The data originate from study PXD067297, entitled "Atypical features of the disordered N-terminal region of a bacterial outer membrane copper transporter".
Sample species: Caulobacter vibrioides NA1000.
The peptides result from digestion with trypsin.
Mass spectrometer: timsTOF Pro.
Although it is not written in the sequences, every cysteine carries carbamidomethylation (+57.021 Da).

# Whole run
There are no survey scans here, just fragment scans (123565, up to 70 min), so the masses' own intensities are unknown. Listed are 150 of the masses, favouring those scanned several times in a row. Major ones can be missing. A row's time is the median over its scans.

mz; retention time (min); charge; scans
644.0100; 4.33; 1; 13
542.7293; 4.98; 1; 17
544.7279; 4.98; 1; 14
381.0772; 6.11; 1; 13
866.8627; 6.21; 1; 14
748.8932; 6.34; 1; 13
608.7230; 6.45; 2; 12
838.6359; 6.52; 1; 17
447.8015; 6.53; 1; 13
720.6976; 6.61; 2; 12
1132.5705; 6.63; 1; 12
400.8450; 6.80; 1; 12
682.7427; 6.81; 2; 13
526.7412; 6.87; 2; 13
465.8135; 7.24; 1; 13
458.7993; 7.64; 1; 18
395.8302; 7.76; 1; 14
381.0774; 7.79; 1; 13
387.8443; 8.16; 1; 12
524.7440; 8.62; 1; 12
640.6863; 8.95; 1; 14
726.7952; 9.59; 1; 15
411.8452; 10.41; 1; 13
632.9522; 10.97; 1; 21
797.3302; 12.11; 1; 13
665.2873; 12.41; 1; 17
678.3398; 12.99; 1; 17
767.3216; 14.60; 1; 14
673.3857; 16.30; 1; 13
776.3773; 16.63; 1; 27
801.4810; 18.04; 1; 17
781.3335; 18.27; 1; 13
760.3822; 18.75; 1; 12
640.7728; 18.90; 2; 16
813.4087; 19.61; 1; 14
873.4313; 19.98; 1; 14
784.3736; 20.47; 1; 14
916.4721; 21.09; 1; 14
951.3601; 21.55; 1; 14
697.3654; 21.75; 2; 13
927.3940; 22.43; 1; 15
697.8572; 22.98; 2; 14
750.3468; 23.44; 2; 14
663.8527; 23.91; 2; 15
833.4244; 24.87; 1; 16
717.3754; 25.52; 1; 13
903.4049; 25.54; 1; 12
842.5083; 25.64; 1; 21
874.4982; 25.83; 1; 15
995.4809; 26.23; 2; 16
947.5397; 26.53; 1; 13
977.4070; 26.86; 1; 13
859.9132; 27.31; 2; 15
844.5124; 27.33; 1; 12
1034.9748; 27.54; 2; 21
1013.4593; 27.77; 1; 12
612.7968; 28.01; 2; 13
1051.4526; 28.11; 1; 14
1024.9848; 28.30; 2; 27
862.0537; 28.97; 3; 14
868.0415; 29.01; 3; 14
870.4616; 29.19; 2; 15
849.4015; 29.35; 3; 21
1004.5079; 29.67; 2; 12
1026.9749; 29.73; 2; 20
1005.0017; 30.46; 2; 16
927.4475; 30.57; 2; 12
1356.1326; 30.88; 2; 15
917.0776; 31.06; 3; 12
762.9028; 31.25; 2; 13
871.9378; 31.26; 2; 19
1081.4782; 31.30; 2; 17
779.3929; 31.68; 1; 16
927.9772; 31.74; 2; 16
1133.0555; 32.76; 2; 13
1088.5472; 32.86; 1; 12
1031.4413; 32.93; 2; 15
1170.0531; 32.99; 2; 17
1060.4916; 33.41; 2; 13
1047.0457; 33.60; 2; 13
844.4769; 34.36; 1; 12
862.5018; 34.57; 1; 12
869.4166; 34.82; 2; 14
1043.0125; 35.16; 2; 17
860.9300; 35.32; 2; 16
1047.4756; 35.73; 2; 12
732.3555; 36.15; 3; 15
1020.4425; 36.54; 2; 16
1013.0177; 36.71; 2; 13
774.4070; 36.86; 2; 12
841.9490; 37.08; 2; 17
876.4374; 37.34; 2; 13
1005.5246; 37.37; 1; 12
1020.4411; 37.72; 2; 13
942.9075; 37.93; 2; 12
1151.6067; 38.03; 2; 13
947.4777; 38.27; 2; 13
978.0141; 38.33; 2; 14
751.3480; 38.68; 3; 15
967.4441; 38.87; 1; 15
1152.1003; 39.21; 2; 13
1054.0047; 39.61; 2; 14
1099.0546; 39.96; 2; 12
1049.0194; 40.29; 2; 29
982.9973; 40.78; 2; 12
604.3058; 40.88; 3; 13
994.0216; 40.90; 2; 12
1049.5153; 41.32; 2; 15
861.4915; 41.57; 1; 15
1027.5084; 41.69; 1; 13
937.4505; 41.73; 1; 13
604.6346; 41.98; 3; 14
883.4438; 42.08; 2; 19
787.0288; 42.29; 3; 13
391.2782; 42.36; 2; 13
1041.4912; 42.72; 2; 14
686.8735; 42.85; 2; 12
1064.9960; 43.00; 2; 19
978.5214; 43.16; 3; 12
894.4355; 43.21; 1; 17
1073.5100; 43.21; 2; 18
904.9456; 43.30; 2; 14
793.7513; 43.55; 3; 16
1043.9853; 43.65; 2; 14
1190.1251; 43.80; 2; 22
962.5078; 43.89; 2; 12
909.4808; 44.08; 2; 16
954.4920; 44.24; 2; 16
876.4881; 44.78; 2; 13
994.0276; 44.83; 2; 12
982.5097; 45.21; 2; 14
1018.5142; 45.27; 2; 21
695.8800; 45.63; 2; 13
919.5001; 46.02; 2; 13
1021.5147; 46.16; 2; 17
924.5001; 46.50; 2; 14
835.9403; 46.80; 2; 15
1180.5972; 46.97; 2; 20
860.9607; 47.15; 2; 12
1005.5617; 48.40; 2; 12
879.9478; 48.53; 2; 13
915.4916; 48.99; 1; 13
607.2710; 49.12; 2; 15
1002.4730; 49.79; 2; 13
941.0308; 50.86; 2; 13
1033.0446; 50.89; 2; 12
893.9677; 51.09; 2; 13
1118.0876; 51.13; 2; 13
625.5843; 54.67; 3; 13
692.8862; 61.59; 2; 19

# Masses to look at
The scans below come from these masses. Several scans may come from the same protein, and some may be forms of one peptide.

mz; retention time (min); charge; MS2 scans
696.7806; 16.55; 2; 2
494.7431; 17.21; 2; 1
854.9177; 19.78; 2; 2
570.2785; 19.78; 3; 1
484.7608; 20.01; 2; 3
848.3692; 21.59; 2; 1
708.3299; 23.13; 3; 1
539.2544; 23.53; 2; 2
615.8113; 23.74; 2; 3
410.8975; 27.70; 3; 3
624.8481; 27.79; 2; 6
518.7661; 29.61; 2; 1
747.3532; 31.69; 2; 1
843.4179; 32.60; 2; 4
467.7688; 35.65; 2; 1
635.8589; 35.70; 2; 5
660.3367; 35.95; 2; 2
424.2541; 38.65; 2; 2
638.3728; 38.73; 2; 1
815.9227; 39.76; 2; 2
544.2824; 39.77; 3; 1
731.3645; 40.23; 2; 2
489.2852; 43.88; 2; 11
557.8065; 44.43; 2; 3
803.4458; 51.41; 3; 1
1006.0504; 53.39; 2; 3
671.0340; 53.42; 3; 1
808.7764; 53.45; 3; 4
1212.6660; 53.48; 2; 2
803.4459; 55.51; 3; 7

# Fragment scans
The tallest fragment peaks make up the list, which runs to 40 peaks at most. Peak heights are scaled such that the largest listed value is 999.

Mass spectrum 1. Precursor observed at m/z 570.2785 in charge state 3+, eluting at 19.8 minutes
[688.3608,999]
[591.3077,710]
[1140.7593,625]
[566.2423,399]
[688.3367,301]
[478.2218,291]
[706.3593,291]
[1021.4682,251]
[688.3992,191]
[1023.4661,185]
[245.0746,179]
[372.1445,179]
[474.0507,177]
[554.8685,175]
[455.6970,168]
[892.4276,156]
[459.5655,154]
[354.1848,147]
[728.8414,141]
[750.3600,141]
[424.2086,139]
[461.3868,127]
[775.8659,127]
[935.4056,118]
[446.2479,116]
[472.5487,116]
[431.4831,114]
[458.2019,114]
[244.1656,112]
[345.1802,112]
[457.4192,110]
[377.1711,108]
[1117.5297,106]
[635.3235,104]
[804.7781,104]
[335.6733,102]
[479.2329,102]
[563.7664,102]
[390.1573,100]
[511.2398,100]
Fragment matches: {"y3 +DSR": 377.17, "y4 +T": 478.22, "y5 +L": 591.31, "y6 +P": 688.36, "y11": 1117.53, "b8": 706.36, "b10 +AD": 892.43, "b11 +E": 1021.47, "b11 2+": 511.24, "y6-H2O 2+": 335.67, "y8-NH3 2+": 458.20, "b5-H2O": 446.25, "internal DE": 245.07}
Proposed sequence: AALAHQGGADEPLTDSR, probability 90%

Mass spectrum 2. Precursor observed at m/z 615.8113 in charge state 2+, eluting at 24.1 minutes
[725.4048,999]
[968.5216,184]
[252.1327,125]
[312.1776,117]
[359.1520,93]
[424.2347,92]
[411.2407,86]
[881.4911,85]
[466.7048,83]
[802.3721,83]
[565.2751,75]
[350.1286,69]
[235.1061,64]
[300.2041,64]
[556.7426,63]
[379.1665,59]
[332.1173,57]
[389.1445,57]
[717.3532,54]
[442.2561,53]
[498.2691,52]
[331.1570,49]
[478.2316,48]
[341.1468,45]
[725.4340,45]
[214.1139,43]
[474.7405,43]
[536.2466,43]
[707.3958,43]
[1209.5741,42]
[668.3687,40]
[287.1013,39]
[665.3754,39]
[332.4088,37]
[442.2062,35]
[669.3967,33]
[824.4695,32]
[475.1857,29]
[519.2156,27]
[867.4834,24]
Fragment matches: {"y2 +HR": 312.18, "y3 +V": 411.24, "y4 +S": 498.27, "y6 +GL": 668.37, "y7 +G": 725.40, "y8 +V": 824.47, "y9 +G": 881.49, "y10 +S": 968.52, "b3 +FDS": 350.13, "y7-H2O": 707.40, "b3-H2O": 332.12, "b4-H2O": 389.14, "b9-H2O": 802.37, "a2": 235.11, "internal DSGV": 359.15}
Proposed sequence: FDSGVGGLSVHR, probability 99%

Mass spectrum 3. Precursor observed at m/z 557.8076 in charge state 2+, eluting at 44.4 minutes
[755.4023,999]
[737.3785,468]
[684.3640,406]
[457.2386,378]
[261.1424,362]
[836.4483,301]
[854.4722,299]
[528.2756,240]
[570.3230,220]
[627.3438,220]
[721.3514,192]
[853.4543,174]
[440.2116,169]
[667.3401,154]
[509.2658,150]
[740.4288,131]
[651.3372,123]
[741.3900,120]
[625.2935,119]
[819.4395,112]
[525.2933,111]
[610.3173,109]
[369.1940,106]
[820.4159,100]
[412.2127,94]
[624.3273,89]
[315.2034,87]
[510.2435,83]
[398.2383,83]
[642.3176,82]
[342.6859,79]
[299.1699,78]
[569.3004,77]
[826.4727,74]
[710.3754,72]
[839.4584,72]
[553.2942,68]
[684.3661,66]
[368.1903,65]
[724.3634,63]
Fragment matches: {"y2 +IE": 261.14, "b5": 457.24, "b6 +I": 570.32, "b7 +N": 684.37, "b8 +A": 755.40, "b9 +V": 854.47, "b4-H2O": 368.19, "b5-NH3": 440.21, "b6-NH3": 553.29, "b7-NH3": 667.34, "a9": 826.47, "internal AIN": 299.17, "internal INAV": 398.24}
Proposed sequence: NLTGAINAVIE, probability 99%

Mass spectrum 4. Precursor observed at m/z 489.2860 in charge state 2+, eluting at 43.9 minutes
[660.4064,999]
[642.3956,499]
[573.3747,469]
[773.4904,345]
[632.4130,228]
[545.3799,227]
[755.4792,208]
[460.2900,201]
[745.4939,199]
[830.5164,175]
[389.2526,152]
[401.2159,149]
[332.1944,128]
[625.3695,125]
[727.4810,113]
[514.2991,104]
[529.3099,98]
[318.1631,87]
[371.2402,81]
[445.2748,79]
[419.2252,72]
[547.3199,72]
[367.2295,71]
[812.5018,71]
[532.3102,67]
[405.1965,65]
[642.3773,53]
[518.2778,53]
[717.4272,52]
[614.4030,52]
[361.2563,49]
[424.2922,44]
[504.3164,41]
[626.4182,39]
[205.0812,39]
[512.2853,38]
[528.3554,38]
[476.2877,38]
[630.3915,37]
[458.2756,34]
Fragment matches: {"y2 +GE": 205.08, "y3 +I": 318.16, "y4 +S": 405.20, "y5 +L": 518.28, "b3 +KLF": 389.25, "b4 +A": 460.29, "b5 +L": 573.37, "b6 +S": 660.41, "b7 +I": 773.49, "b8 +G": 830.52, "b3-H2O": 371.24, "b6-H2O": 642.40, "b7-H2O": 755.48, "b8-H2O": 812.50, "a3": 361.26, "a5": 545.38, "a6": 632.41, "a7": 745.49, "internal LFA": 332.19, "internal FALS": 419.23}
Proposed sequence: KLFALSIGE, probability 99%

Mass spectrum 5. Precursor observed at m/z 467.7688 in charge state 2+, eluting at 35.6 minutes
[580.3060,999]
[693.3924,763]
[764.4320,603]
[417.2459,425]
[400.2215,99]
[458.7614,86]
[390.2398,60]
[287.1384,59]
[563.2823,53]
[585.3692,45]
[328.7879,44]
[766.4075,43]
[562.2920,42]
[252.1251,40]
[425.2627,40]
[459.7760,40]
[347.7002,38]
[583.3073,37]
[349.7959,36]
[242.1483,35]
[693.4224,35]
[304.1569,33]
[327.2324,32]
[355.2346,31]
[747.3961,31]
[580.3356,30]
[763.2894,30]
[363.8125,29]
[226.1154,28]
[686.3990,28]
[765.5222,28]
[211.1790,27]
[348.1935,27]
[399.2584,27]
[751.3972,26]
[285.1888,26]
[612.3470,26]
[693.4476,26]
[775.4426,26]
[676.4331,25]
Fragment matches: {"y2 +ER": 304.16, "y3 +L": 417.25, "y4 +Y": 580.31, "y5 +L": 693.39, "y6 +A": 764.43, "b3 +GLA": 242.15, "b4 +L": 355.23, "y2-NH3": 287.14, "y3-NH3": 400.22, "y4-H2O": 562.29, "y4-NH3": 563.28, "y6-NH3": 747.40, "p-H2O 2+": 458.76, "internal ALY": 348.19, "internal LYL": 390.24}
Proposed sequence: GLALYLER, probability 99%

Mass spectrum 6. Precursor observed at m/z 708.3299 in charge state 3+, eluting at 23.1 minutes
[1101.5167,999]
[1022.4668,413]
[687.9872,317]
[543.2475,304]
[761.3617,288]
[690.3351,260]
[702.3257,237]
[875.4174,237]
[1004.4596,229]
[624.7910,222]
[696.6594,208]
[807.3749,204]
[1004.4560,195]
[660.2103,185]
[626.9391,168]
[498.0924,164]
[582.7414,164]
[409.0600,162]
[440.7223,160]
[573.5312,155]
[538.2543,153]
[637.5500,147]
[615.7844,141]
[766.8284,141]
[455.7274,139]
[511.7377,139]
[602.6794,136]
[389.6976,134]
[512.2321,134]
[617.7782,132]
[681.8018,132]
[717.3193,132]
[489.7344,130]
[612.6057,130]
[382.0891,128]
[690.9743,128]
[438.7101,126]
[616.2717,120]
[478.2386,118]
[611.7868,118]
Fragment matches: {"y6": 690.34, "y7 +A": 761.36, "y8 +N": 875.42, "y9 +E": 1004.46, "y10 +P": 1101.52, "b7": 807.37, "b9 +TN": 1022.47, "b9 2+": 511.74, "b11 2+ +PE": 624.79, "b12 2+ +N": 681.80, "b13 2+ +A": 717.32, "b9-H2O": 1004.46, "b11-H2O 2+": 615.78, "b11-NH3 2+": 616.27, "p-H2O 3+": 702.33}
Proposed sequence: YREVMGATNPENADEGTIR, probability 90%

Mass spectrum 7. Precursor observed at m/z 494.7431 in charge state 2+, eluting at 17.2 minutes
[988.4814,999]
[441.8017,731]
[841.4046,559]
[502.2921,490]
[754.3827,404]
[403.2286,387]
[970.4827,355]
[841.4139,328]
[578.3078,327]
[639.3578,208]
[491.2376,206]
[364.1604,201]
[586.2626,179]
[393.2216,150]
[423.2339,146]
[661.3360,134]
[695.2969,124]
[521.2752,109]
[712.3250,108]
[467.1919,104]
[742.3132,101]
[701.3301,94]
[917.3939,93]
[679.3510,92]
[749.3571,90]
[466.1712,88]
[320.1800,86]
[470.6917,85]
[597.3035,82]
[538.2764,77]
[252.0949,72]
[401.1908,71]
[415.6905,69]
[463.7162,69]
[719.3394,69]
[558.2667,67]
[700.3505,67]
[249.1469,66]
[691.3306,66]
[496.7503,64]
Fragment matches: {"y3 +VER": 403.23, "y4 +V": 502.29, "y5 +H": 639.36, "y5 2+": 320.18, "y6 +D": 754.38, "y7 +S": 841.41, "b5": 586.26, "a5": 558.27, "p": 988.48}
Proposed sequence: FSDHVVER, probability 99%

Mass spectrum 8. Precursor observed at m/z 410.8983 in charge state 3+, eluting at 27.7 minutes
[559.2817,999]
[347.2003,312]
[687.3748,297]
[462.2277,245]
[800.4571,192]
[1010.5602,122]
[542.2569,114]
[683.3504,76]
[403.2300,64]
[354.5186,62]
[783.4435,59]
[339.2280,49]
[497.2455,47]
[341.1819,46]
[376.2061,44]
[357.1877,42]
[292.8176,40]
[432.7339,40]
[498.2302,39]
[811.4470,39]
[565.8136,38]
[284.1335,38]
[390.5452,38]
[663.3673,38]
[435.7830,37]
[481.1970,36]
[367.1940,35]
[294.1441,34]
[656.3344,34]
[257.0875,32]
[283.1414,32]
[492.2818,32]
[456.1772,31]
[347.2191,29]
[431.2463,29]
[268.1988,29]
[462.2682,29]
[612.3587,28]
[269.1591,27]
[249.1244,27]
Fragment matches: {"y3 +ATR": 347.20, "y4 +D": 462.23, "y5 +P": 559.28, "y6 +K": 687.37, "y7 +I": 800.46, "b2 +TF": 249.12, "y5-NH3": 542.26, "internal KPD": 341.18}
Proposed sequence: TFS(-h2o)IIKPDATR, probability 70%; T(-h2o)FSIIKPDATR, probability 20%
These differ only in where the modification sits.

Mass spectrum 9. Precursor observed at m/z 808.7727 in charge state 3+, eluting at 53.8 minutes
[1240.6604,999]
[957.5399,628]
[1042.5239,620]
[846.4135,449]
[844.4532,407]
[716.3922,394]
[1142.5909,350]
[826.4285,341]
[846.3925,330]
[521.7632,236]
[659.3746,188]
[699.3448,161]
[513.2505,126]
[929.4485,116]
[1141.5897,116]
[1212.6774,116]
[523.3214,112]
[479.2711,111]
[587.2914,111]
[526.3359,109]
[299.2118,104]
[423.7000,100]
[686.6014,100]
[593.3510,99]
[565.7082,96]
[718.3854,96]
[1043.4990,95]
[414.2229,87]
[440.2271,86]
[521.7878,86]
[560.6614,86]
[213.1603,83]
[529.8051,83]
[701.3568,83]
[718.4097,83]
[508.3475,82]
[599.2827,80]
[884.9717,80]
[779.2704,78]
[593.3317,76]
Fragment matches: {"y6": 659.37, "y7 +G": 716.39, "y8 +Q": 844.45, "y9 +L": 957.54, "y9 2+": 479.27, "b2 +LV": 213.16, "b8": 846.39, "b10 +PV": 1042.52, "b11 +V": 1141.59, "b12 +V": 1240.66, "y8-NH3 2+": 414.22, "b7-H2O": 699.34, "internal PVVVQ": 523.32}
Proposed sequence: LVGQM(ox)TAEPVVVQVLQGDNAVLK, probability 90%

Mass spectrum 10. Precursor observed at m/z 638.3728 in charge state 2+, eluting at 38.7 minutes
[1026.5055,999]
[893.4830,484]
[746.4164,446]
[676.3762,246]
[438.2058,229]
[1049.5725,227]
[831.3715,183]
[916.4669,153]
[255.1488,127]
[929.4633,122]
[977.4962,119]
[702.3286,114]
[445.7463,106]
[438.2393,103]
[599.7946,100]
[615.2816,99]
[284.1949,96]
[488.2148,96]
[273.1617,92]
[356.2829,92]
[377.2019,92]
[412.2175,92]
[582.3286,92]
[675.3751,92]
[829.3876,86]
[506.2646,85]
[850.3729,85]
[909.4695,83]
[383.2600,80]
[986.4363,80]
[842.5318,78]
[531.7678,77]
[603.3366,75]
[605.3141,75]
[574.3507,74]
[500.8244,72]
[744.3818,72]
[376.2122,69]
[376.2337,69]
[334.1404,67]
Fragment matches: {"y6": 675.38, "y7 +A": 746.42, "y8 +F": 893.48, "y10 +GV": 1049.57, "b3 +ILG": 284.19, "b4 +V": 383.26, "y8-H2O 2+": 438.24}
Proposed sequence: ILGVFATQATVR, probability 90%

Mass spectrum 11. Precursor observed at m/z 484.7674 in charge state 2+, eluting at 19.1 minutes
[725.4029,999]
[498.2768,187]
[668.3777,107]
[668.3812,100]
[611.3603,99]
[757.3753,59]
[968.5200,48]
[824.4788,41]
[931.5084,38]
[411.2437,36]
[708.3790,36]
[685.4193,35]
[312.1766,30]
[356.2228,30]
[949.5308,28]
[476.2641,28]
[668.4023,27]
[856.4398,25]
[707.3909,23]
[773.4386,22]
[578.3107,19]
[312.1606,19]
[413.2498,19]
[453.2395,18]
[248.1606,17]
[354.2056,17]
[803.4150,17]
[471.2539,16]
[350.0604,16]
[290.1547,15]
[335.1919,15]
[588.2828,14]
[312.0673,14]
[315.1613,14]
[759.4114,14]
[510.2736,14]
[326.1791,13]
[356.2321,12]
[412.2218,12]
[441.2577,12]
Against scan 2, the neutral mass is about 262.09 Da lighter. The peaks in common include that scan's y2, y3, y4, y6, y7 and y8.
Fragment matches: {"y2 +HR": 312.18, "y3 +V": 411.24, "y4 +S": 498.28, "y5 +L": 611.36, "y6 +G": 668.38, "y7 +G": 725.40, "y8 +V": 824.48, "b6": 471.25, "y6-NH3 2+": 326.18, "y7-H2O": 707.39, "y7-NH3": 708.38, "b6-H2O": 453.24, "p": 968.52}
Proposed sequence: SGVGGLSVHR, probability 99%

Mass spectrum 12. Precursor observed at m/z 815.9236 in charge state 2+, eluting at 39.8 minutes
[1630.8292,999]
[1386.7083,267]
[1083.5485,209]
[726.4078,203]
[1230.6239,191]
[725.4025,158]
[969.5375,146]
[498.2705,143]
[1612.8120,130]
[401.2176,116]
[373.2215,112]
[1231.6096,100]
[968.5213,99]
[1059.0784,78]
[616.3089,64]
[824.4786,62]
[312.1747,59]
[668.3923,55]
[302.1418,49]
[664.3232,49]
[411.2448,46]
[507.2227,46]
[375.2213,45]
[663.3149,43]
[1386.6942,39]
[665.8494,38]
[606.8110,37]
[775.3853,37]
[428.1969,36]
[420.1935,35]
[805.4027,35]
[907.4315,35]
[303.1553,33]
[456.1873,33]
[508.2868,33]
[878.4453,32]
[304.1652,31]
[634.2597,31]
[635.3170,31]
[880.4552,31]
Compared with scan 2, this peptide measures about 400.22 Da heavier. Recurring here: scan 2's y2, y3, y4, y7, y8 and y10.
Fragment matches: {"y2 +HR": 312.17, "y3 +V": 411.24, "y4 +S": 498.27, "y6 +GL": 668.39, "y7 +G": 725.40, "y8 +V": 824.48, "y10 +SG": 968.52, "y11 +D": 1083.55, "y12 +F": 1230.62, "y14 +GV": 1386.71, "b4": 401.22, "b6 +FD": 663.31, "y12-H2O 2+": 606.81, "a6": 635.32, "p": 1630.83, "internal GVF": 304.17}
Proposed sequence: MIGVFDSGVGGLSVHR, probability 99%

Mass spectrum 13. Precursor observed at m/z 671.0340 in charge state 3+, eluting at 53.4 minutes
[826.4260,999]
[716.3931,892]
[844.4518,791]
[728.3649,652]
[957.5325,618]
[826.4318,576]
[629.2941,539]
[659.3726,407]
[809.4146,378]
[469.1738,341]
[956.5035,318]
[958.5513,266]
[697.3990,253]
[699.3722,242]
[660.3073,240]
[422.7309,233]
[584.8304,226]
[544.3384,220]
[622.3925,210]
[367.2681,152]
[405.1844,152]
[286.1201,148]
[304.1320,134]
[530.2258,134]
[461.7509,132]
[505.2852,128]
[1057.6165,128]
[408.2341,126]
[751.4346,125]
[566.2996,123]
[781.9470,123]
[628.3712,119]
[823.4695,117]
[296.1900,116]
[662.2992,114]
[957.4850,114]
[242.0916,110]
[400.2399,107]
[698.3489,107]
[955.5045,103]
Against scan 9, this peptide measures about 413.22 Da lighter. Shared peaks include scan 9's y6, y7, y8 and y9. Shifted by that mass: that scan's b10 to 629.29 (b6 here), b11 to 728.36 (b7 here).
Fragment matches: {"y5": 544.34, "y6 +D": 659.37, "y7 +G": 716.39, "y8 +Q": 844.45, "y8 2+": 422.73, "y9 +L": 957.53, "b3 +MTA": 304.13, "b5 +EP": 530.23, "b6 +V": 629.29, "b7 +V": 728.36, "b9 +VQ": 955.50, "y7-NH3": 699.37, "y8-H2O": 826.43, "b3-H2O": 286.12, "b8-H2O": 809.41, "internal PVVVQV": 622.39}
Proposed sequence: MTAEPVVVQVLQGDNAVLK, probability 99%

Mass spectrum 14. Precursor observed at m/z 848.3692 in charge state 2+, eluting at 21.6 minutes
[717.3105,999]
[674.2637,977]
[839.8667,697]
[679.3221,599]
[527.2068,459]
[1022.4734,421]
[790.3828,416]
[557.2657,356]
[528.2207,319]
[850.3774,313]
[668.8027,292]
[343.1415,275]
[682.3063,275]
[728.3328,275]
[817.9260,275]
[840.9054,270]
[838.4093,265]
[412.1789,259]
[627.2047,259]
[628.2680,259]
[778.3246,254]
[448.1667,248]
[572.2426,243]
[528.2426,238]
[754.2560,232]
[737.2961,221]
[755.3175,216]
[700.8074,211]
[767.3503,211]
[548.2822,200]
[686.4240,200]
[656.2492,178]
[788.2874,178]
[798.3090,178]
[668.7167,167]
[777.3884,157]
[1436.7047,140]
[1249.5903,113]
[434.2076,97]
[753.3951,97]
Against scan 6, this peptide measures about 427.24 Da lighter. Recurring here: that scan's b9. Moved by the same mass: that scan's y8 to 448.17 (y4 here), y10 to 674.26 (y6 here).
Fragment matches: {"y4": 448.17, "y6 +PE": 674.26, "b4": 548.28, "b5 +M": 679.32, "b9": 1022.47, "y6-H2O": 656.25, "internal PENA": 412.18, "internal PENAD": 527.21}
Proposed sequence: YREVMGATNPENADE, probability 75%

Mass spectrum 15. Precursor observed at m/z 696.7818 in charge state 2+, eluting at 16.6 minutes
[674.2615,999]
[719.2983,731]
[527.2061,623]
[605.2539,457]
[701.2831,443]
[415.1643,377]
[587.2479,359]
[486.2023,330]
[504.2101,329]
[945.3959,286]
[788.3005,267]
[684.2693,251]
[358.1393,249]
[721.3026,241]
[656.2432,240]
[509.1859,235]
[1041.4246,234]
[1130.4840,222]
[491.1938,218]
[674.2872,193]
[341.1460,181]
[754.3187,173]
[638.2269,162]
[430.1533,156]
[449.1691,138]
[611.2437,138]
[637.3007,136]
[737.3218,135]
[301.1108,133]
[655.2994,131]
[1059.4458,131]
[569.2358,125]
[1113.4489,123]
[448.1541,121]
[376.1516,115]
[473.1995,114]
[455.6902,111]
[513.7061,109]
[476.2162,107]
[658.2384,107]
Fragment matches: {"y6": 674.26, "y7 +N": 788.30, "b3 +EVM(ox)": 376.15, "b5 +GA": 504.21, "b6 +T": 605.25, "b7 +N": 719.30, "b9 +PE": 945.40, "b10 +N": 1059.45, "b11 +A": 1130.48, "y4-H2O": 430.15, "y6-H2O": 656.24, "b3-H2O": 358.14, "b4-H2O": 415.16, "b5-H2O": 486.20, "b6-H2O": 587.25, "b7-CH4SO": 655.30, "b7-H2O": 701.28, "b10-H2O": 1041.42, "b11-NH3": 1113.45, "a5": 476.22, "internal NAD": 301.11, "internal NPE": 341.15, "internal PENAD": 527.21}
Proposed sequence: EVM(ox)GATNPENADE, probability 99%

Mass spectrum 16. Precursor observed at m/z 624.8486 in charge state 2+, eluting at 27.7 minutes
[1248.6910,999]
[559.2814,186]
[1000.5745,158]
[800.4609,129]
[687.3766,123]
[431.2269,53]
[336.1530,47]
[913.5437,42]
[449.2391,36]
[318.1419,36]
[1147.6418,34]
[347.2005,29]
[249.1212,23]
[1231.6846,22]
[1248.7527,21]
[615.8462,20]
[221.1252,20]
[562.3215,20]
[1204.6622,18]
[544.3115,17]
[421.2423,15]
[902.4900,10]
Fragment matches: {"y3 +ATR": 347.20, "y5 +PD": 559.28, "y6 +K": 687.38, "y7 +I": 800.46, "y8 +I": 913.54, "y9 +S": 1000.57, "y10 +F": 1147.64, "b2 +TF": 249.12, "b3 +S": 336.15, "b4 +I": 449.24, "b5 +I": 562.32, "b8 +KPD": 902.49, "b3-H2O": 318.14, "b4-H2O": 431.23, "b5-H2O": 544.31, "a2": 221.13, "a4": 421.24, "p-H2O 2+": 615.85, "p": 1248.69}
Proposed sequence: TFSIIKPDATR, probability 99%

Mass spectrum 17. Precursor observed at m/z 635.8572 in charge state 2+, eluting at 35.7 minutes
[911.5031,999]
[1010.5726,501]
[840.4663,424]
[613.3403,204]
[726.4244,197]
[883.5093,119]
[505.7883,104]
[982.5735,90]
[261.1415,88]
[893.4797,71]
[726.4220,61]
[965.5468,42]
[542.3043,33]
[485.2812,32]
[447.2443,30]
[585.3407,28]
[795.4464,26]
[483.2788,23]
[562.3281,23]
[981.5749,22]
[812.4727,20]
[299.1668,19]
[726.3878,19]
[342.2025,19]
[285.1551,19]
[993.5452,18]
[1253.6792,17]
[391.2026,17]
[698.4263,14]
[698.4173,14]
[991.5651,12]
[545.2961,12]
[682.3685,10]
Against scan 3, the neutral mass is about 156.10 Da heavier. Recurring here: that scan's y2. Moved by the same mass: that scan's b5 to 613.34 (b6 here), b6 to 726.42 (b7 here), b7 to 840.47 (b8 here), b8 to 911.50 (b9 here), b9 to 1010.57 (b10 here).
Fragment matches: {"y2 +IE": 261.14, "y5 +NAV": 545.30, "b4": 485.28, "b5 +G": 542.30, "b6 +A": 613.34, "b7 +I": 726.42, "b8 +N": 840.47, "b9 +A": 911.50, "b10 +V": 1010.57, "b10 2+": 505.79, "b11 2+ +I": 562.33, "y3-H2O": 342.20, "b10-NH3": 993.55, "a6": 585.34, "a7": 698.43, "a8": 812.47, "a9": 883.51, "a10": 982.57, "internal NAV": 285.16}
Proposed sequence: RNLTGAINAVIE, probability 99%

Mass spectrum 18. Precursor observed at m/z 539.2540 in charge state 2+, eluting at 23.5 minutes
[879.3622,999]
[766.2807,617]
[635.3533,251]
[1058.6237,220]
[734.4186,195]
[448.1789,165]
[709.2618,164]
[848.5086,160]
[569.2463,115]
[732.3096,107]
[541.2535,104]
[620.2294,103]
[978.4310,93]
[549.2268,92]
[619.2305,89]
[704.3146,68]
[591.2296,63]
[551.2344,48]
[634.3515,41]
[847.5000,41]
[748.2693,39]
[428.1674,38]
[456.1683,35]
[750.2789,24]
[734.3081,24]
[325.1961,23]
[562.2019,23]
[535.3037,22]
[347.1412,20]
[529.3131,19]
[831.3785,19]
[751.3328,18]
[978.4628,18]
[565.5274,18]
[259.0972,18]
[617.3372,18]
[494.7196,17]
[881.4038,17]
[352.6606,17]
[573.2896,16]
Fragment matches: {"y3 +HYE": 448.18, "y4 +T": 549.23, "y5 +C": 709.26, "y6 +G": 766.28, "y7 +L": 879.36, "y8 +V": 978.43, "y6-H2O": 748.27, "internal CTHY": 562.20}
Proposed sequence: VVLGCTHYE, probability 99%

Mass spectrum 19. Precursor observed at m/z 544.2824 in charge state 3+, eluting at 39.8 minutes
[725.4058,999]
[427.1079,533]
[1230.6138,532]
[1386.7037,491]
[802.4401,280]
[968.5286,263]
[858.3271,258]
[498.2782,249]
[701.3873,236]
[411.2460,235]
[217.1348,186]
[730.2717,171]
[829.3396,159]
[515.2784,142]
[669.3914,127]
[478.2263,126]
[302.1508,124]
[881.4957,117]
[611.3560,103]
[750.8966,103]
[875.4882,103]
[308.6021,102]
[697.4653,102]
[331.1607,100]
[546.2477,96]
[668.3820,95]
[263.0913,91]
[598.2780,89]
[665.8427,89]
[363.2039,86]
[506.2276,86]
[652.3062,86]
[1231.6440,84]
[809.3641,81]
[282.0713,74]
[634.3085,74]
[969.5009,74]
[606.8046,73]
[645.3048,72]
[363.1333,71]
Same neutral mass as scan 12, in a different charge state and at about the same time. Recurring here: scan 12's y3, y4, y6, y7, y10, y12 and y14.
Fragment matches: {"y3 +VHR": 411.25, "y4 +S": 498.28, "y5 +L": 611.36, "y6 +G": 668.38, "y7 +G": 725.41, "y7 2+": 363.20, "y9 +GV": 881.50, "y10 +S": 968.53, "y12 +FD": 1230.61, "y14 +GV": 1386.70, "b3 +MIG": 302.15, "y12-H2O 2+": 606.80, "b6-H2O": 645.30, "a2": 217.13}
Proposed sequence: MIGVFDSGVGGLSVHR, probability 99%

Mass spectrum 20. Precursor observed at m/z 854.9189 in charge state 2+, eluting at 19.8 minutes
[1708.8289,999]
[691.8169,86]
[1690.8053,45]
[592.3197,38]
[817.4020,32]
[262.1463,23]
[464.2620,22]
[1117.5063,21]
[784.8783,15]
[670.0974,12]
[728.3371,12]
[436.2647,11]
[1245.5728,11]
Fragment matches: {"y2 +SR": 262.15, "y7": 817.40, "y11": 1117.51, "y12 +Q": 1245.57, "y13 2+ +H": 691.82, "b5": 464.26, "b6 +Q": 592.32, "a5": 436.26, "p": 1708.83}
Proposed sequence: AALAHQGGADEPLTDSR, probability 90%

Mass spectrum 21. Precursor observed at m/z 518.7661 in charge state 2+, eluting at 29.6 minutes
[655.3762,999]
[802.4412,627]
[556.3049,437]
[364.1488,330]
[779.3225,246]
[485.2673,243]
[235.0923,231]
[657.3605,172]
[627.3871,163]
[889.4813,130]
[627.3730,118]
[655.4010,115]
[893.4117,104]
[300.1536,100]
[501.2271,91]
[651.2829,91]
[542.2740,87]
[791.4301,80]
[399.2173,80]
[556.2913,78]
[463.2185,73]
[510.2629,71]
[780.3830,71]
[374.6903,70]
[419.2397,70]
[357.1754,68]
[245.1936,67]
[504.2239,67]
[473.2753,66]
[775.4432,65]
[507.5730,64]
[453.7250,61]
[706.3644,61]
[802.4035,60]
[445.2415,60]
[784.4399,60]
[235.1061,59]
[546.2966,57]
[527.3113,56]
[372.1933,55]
Fragment matches: {"y2 +SE": 235.09, "y7": 780.38, "b3 +KQD": 372.19, "b4 +L": 485.27, "b5 +A": 556.30, "b6 +V": 655.38, "b7 +F": 802.44, "b8 +S": 889.48, "b8 2+": 445.24, "y3-H2O": 364.15, "y4-H2O": 463.22, "b7-H2O": 784.44, "p-NH3 2+": 510.26, "internal FS": 235.11, "internal DLA": 300.15, "internal QDL": 357.18}
Proposed sequence: KQDLAVFSE, probability 99%

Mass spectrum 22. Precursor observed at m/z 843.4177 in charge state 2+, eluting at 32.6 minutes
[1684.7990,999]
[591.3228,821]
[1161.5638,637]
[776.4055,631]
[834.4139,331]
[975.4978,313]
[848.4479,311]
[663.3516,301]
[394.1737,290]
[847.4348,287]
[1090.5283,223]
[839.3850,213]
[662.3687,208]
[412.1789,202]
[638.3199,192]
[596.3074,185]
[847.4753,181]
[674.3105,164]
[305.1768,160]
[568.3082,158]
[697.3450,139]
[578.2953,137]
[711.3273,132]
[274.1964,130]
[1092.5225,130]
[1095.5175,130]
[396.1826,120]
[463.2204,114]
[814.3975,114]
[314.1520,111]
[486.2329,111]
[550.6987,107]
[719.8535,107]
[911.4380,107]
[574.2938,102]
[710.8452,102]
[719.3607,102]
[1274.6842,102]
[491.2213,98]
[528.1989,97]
Fragment matches: {"y5": 591.32, "y6 +A": 662.37, "y7 +N": 776.41, "y8 +A": 847.43, "y9 +Q": 975.50, "y10 +D": 1090.53, "y11 +A": 1161.56, "y13 2+ +YL": 719.36, "b3 +FTY": 412.18, "b5 +LA": 596.31, "b6 +D": 711.33, "b7 +Q": 839.39, "b10 +ANA": 1095.52, "y5-NH3": 574.29, "y13-NH3 2+": 710.85, "b3-H2O": 394.17, "b5-H2O": 578.30, "a5": 568.31, "p-H2O 2+": 834.41, "internal YLAD": 463.22}
Proposed sequence: FTYLADQANAPYGVR, probability 99%

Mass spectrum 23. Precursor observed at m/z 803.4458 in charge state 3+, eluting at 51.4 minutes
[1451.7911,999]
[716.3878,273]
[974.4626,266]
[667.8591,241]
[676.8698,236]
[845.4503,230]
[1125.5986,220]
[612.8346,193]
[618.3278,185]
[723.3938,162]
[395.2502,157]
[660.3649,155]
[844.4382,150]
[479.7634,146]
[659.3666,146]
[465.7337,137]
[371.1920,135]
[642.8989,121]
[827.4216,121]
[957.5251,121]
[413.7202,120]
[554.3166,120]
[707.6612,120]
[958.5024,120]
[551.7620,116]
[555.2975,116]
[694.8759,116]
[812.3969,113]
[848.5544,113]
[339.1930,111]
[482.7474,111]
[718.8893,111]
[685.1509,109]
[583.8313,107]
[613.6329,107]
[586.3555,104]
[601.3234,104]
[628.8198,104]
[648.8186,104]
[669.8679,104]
Compared with scan 9, the neutral mass is about 15.98 Da lighter. The peaks in common include that scan's y6, y7, y8 and y9. Moved by the same mass: that scan's b11 to 1125.60.
Fragment matches: {"y6": 659.37, "y7 +G": 716.39, "y8 +Q": 844.44, "y9 +L": 957.53, "b11": 1125.60, "b14 +VQV": 1451.79, "y8-NH3": 827.42, "y8-H2O 2+": 413.72, "y11-H2O 2+": 583.83, "b8-H2O": 812.40}
Proposed sequence: LVGQMTAEPVVVQVLQGDNAVLK, probability 60%

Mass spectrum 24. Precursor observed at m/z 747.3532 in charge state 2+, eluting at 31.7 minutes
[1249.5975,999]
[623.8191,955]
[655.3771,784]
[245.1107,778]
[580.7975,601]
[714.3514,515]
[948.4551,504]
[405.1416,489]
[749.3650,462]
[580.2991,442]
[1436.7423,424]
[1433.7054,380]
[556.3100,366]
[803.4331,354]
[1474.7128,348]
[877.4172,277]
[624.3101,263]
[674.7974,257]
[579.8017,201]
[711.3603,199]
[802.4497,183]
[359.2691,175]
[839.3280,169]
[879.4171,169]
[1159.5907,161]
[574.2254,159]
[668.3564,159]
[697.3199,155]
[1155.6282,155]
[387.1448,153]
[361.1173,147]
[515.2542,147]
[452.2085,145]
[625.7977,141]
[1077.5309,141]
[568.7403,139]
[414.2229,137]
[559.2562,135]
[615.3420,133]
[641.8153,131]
Compared with scan 21, the neutral mass is about 457.17 Da heavier. The peaks in common include that scan's b5, b6 and b7.
Fragment matches: {"y2 +PE": 245.11, "y3 +C": 405.14, "y7": 839.33, "b5": 556.31, "b6 +V": 655.38, "b7 +F": 802.45, "b11": 1249.60, "internal EAC": 361.12}
Proposed sequence: KQDLAVFSEACPE, probability 75%

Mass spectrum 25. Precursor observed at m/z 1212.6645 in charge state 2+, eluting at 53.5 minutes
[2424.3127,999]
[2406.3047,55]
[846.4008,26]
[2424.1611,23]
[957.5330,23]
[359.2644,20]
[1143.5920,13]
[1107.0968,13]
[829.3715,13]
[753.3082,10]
Fragment matches: {"y3 +VLK": 359.26, "y9": 957.53, "b8": 846.40, "b8-NH3": 829.37, "p": 2424.31}
Proposed sequence: LVGQM(ox)TAEPVVVQVLQGDNAVLK, probability 60%

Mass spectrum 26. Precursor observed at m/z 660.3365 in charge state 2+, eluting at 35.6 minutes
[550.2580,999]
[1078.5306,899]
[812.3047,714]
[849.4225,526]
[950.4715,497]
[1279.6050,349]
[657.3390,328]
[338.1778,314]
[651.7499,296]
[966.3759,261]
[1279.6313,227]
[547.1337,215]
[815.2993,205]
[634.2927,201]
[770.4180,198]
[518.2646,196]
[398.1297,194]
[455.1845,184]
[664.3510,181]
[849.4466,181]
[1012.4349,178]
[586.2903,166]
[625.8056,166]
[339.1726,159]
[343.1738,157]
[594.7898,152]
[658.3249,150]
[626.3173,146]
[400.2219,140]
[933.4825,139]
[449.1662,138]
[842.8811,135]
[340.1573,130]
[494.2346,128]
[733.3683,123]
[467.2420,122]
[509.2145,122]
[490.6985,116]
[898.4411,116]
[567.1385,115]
Fragment matches: {"y2 +YR": 338.18, "y4 +PD": 550.26, "y6 +WL": 849.42, "y7 +T": 950.47, "y8 +Q": 1078.53, "b5": 657.34, "b6 +L": 770.42, "y9-H2O 2+": 594.79}
Proposed sequence: LQQTWLPDYR, probability 99%

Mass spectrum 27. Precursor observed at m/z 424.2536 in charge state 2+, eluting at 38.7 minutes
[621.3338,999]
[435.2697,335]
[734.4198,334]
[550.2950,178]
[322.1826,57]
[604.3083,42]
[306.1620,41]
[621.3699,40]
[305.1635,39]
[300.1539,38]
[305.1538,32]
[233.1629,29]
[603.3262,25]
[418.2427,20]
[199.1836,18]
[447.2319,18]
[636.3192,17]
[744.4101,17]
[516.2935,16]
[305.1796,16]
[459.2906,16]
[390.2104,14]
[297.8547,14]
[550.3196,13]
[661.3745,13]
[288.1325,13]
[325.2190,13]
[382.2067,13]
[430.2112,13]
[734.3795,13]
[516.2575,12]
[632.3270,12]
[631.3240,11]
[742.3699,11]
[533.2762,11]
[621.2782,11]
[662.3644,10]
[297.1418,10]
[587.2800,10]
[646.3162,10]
Fragment matches: {"y2 +FR": 322.18, "y3 +I": 435.27, "y4 +D": 550.30, "y5 +A": 621.33, "y6 +I": 734.42, "y2-NH3": 305.16, "y3-NH3": 418.24, "y4-NH3": 533.28, "y5-H2O": 603.33, "y5-NH3": 604.31, "a2": 199.18, "internal IAD": 300.15}
Proposed sequence: IIADIFR, probability 99%

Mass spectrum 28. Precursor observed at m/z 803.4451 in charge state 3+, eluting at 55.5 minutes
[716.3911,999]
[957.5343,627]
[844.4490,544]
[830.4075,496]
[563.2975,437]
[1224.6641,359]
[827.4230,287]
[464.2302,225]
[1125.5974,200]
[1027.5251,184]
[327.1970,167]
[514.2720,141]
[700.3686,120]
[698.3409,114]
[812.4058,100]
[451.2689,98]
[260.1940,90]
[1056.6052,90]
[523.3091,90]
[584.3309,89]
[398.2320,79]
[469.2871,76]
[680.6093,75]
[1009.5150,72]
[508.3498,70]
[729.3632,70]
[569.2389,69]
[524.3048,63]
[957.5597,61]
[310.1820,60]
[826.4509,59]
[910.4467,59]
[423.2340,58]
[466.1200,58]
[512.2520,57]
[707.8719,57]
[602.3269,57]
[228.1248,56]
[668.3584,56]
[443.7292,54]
Against scan 9, this peptide measures about 15.98 Da lighter. Shared peaks include scan 9's y7, y8 and y9. Shifted by that mass: scan 9's b8 to 830.41, b11 to 1125.60, b12 to 1224.66.
Fragment matches: {"y2 +LK": 260.19, "y7": 716.39, "y8 +Q": 844.45, "y9 +L": 957.53, "y10 +V": 1056.61, "b8": 830.41, "b11 +PVV": 1125.60, "b12 +V": 1224.66, "y8-H2O": 826.45, "y8-NH3": 827.42, "b5-NH3": 512.25, "b8-H2O": 812.41}
Proposed sequence: LVGQMTAEPVVVQVLQGDNAVLK, probability 90%

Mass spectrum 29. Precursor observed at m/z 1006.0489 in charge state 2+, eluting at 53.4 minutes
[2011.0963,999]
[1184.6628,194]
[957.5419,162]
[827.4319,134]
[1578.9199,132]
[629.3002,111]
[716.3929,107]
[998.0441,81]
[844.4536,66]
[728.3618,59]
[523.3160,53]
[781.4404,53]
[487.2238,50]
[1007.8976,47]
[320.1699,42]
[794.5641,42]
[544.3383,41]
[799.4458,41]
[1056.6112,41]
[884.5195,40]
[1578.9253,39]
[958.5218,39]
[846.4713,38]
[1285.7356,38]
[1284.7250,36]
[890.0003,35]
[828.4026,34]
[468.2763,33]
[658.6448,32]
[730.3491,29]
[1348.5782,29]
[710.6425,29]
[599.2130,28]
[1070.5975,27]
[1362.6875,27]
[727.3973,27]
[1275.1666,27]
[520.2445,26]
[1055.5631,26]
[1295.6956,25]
The same neutral mass as scan 13, at another charge and at about the same time. Recurring here: scan 13's b6, b7, y5, y7, y8 and y9.
Fragment matches: {"y5": 544.34, "y7 +GD": 716.39, "y8 +Q": 844.45, "y9 +L": 957.54, "y10 +V": 1056.61, "y11 +Q": 1184.66, "y15": 1578.92, "y17 2+ +AE": 890.00, "b6": 629.30, "b7 +V": 728.36, "b8 +V": 827.43, "b12": 1295.70, "y15-NH3 2+": 781.44, "p": 2011.10}
Proposed sequence: MTAEPVVVQVLQGDNAVLK, probability 99%

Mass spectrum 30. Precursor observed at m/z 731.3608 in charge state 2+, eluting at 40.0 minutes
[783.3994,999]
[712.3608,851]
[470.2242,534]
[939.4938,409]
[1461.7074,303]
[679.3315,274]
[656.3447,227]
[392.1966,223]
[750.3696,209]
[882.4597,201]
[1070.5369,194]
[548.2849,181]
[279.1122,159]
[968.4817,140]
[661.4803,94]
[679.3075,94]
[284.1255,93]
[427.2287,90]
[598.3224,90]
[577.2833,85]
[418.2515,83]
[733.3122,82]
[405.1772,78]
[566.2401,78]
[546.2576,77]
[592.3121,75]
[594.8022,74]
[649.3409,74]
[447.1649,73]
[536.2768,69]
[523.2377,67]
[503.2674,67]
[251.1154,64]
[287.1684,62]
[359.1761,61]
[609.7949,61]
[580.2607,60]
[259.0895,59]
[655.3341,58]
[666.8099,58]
Fragment matches: {"y5": 470.22, "y6 +K": 598.32, "y7 +G": 655.33, "y8 +G": 712.36, "y9 +A": 783.40, "y10 +V": 882.46, "y11 +G": 939.49, "y12 +M": 1070.54, "y13 2+ +L": 592.31, "b2 +MF": 279.11, "b3 +L": 392.20, "b4 +M": 523.24, "b5 +G": 580.26, "b6 +V": 679.33, "b7 +A": 750.37, "b11-H2O 2+": 536.28, "internal MGVA": 359.18}
Proposed sequence: MFLMGVAGGKPPAGE, probability 99%

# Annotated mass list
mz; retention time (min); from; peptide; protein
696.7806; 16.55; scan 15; EVM(ox)GATNPENADE; ndk
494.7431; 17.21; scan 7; FSDHVVER; Fumarylacetoacetate (FAA) hydrolase family protein (A0A0H3C821)
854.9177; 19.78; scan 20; AALAHQGGADEPLTDSR; Fumarylacetoacetate (FAA) hydrolase family protein (A0A0H3C821)
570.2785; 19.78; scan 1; AALAHQGGADEPLTDSR; Fumarylacetoacetate (FAA) hydrolase family protein (A0A0H3C821)
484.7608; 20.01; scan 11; SGVGGLSVHR; murI
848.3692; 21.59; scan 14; YREVMGATNPENADE (uncertain); ndk, if the peptide is right
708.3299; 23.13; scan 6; YREVMGATNPENADEGTIR; ndk
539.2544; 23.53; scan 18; VVLGCTHYE; murI
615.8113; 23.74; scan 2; FDSGVGGLSVHR; murI
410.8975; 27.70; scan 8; TFS(-h2o)IIKPDATR (site uncertain); ndk
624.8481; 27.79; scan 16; TFSIIKPDATR; ndk
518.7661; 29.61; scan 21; KQDLAVFSE; murI
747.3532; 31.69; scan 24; KQDLAVFSEACPE (uncertain); murI, if the peptide is right
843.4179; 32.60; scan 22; FTYLADQANAPYGVR; murI
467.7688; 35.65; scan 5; GLALYLER; murI
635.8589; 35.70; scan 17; RNLTGAINAVIE; ndk
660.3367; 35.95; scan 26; LQQTWLPDYR; murI
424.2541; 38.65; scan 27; IIADIFR; murI
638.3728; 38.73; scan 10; ILGVFATQATVR; murI
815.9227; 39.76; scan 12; MIGVFDSGVGGLSVHR; murI
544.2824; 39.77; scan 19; MIGVFDSGVGGLSVHR; murI
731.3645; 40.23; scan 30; MFLMGVAGGKPPAGE; Fumarylacetoacetate (FAA) hydrolase family protein (A0A0H3C821)
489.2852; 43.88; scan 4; KLFALSIGE; ndk
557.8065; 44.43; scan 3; NLTGAINAVIE; ndk
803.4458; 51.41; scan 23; LVGQMTAEPVVVQVLQGDNAVLK (uncertain); ndk, if the peptide is right
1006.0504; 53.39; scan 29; MTAEPVVVQVLQGDNAVLK; ndk
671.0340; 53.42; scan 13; MTAEPVVVQVLQGDNAVLK; ndk
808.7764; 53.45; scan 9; LVGQM(ox)TAEPVVVQVLQGDNAVLK; ndk
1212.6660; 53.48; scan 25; LVGQM(ox)TAEPVVVQVLQGDNAVLK (uncertain); ndk, if the peptide is right
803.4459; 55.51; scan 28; LVGQMTAEPVVVQVLQGDNAVLK; ndk

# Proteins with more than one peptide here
- Scans 1, 7, 20 and 30: 3 peptides of Fumarylacetoacetate (FAA) hydrolase family protein (CCNA_01486, A0A0H3C821). These scans cover residues 107-123, 125-139 and 200-207 of its 336 residues.
- Scans 2, 5, 10, 11, 12, 18, 19, 21, 22, 26 and 27: 10 peptides of Glutamate racemase (murI, A0A0H3CCL4). These scans cover residues 1-16, 27-41, 80-89, 130-141, 153-161, 201-216 and 235-242 of its 282 residues. Scan 24 may belong here too.
- Scans 3, 4, 6, 8, 9, 13, 15, 16, 17, 28 and 29: 8 peptides of Nucleoside diphosphate kinase (ndk, B8GW43). These scans cover residues 5-27 and 62-112 of its 139 residues. Scans 14, 23 and 25 may belong here too.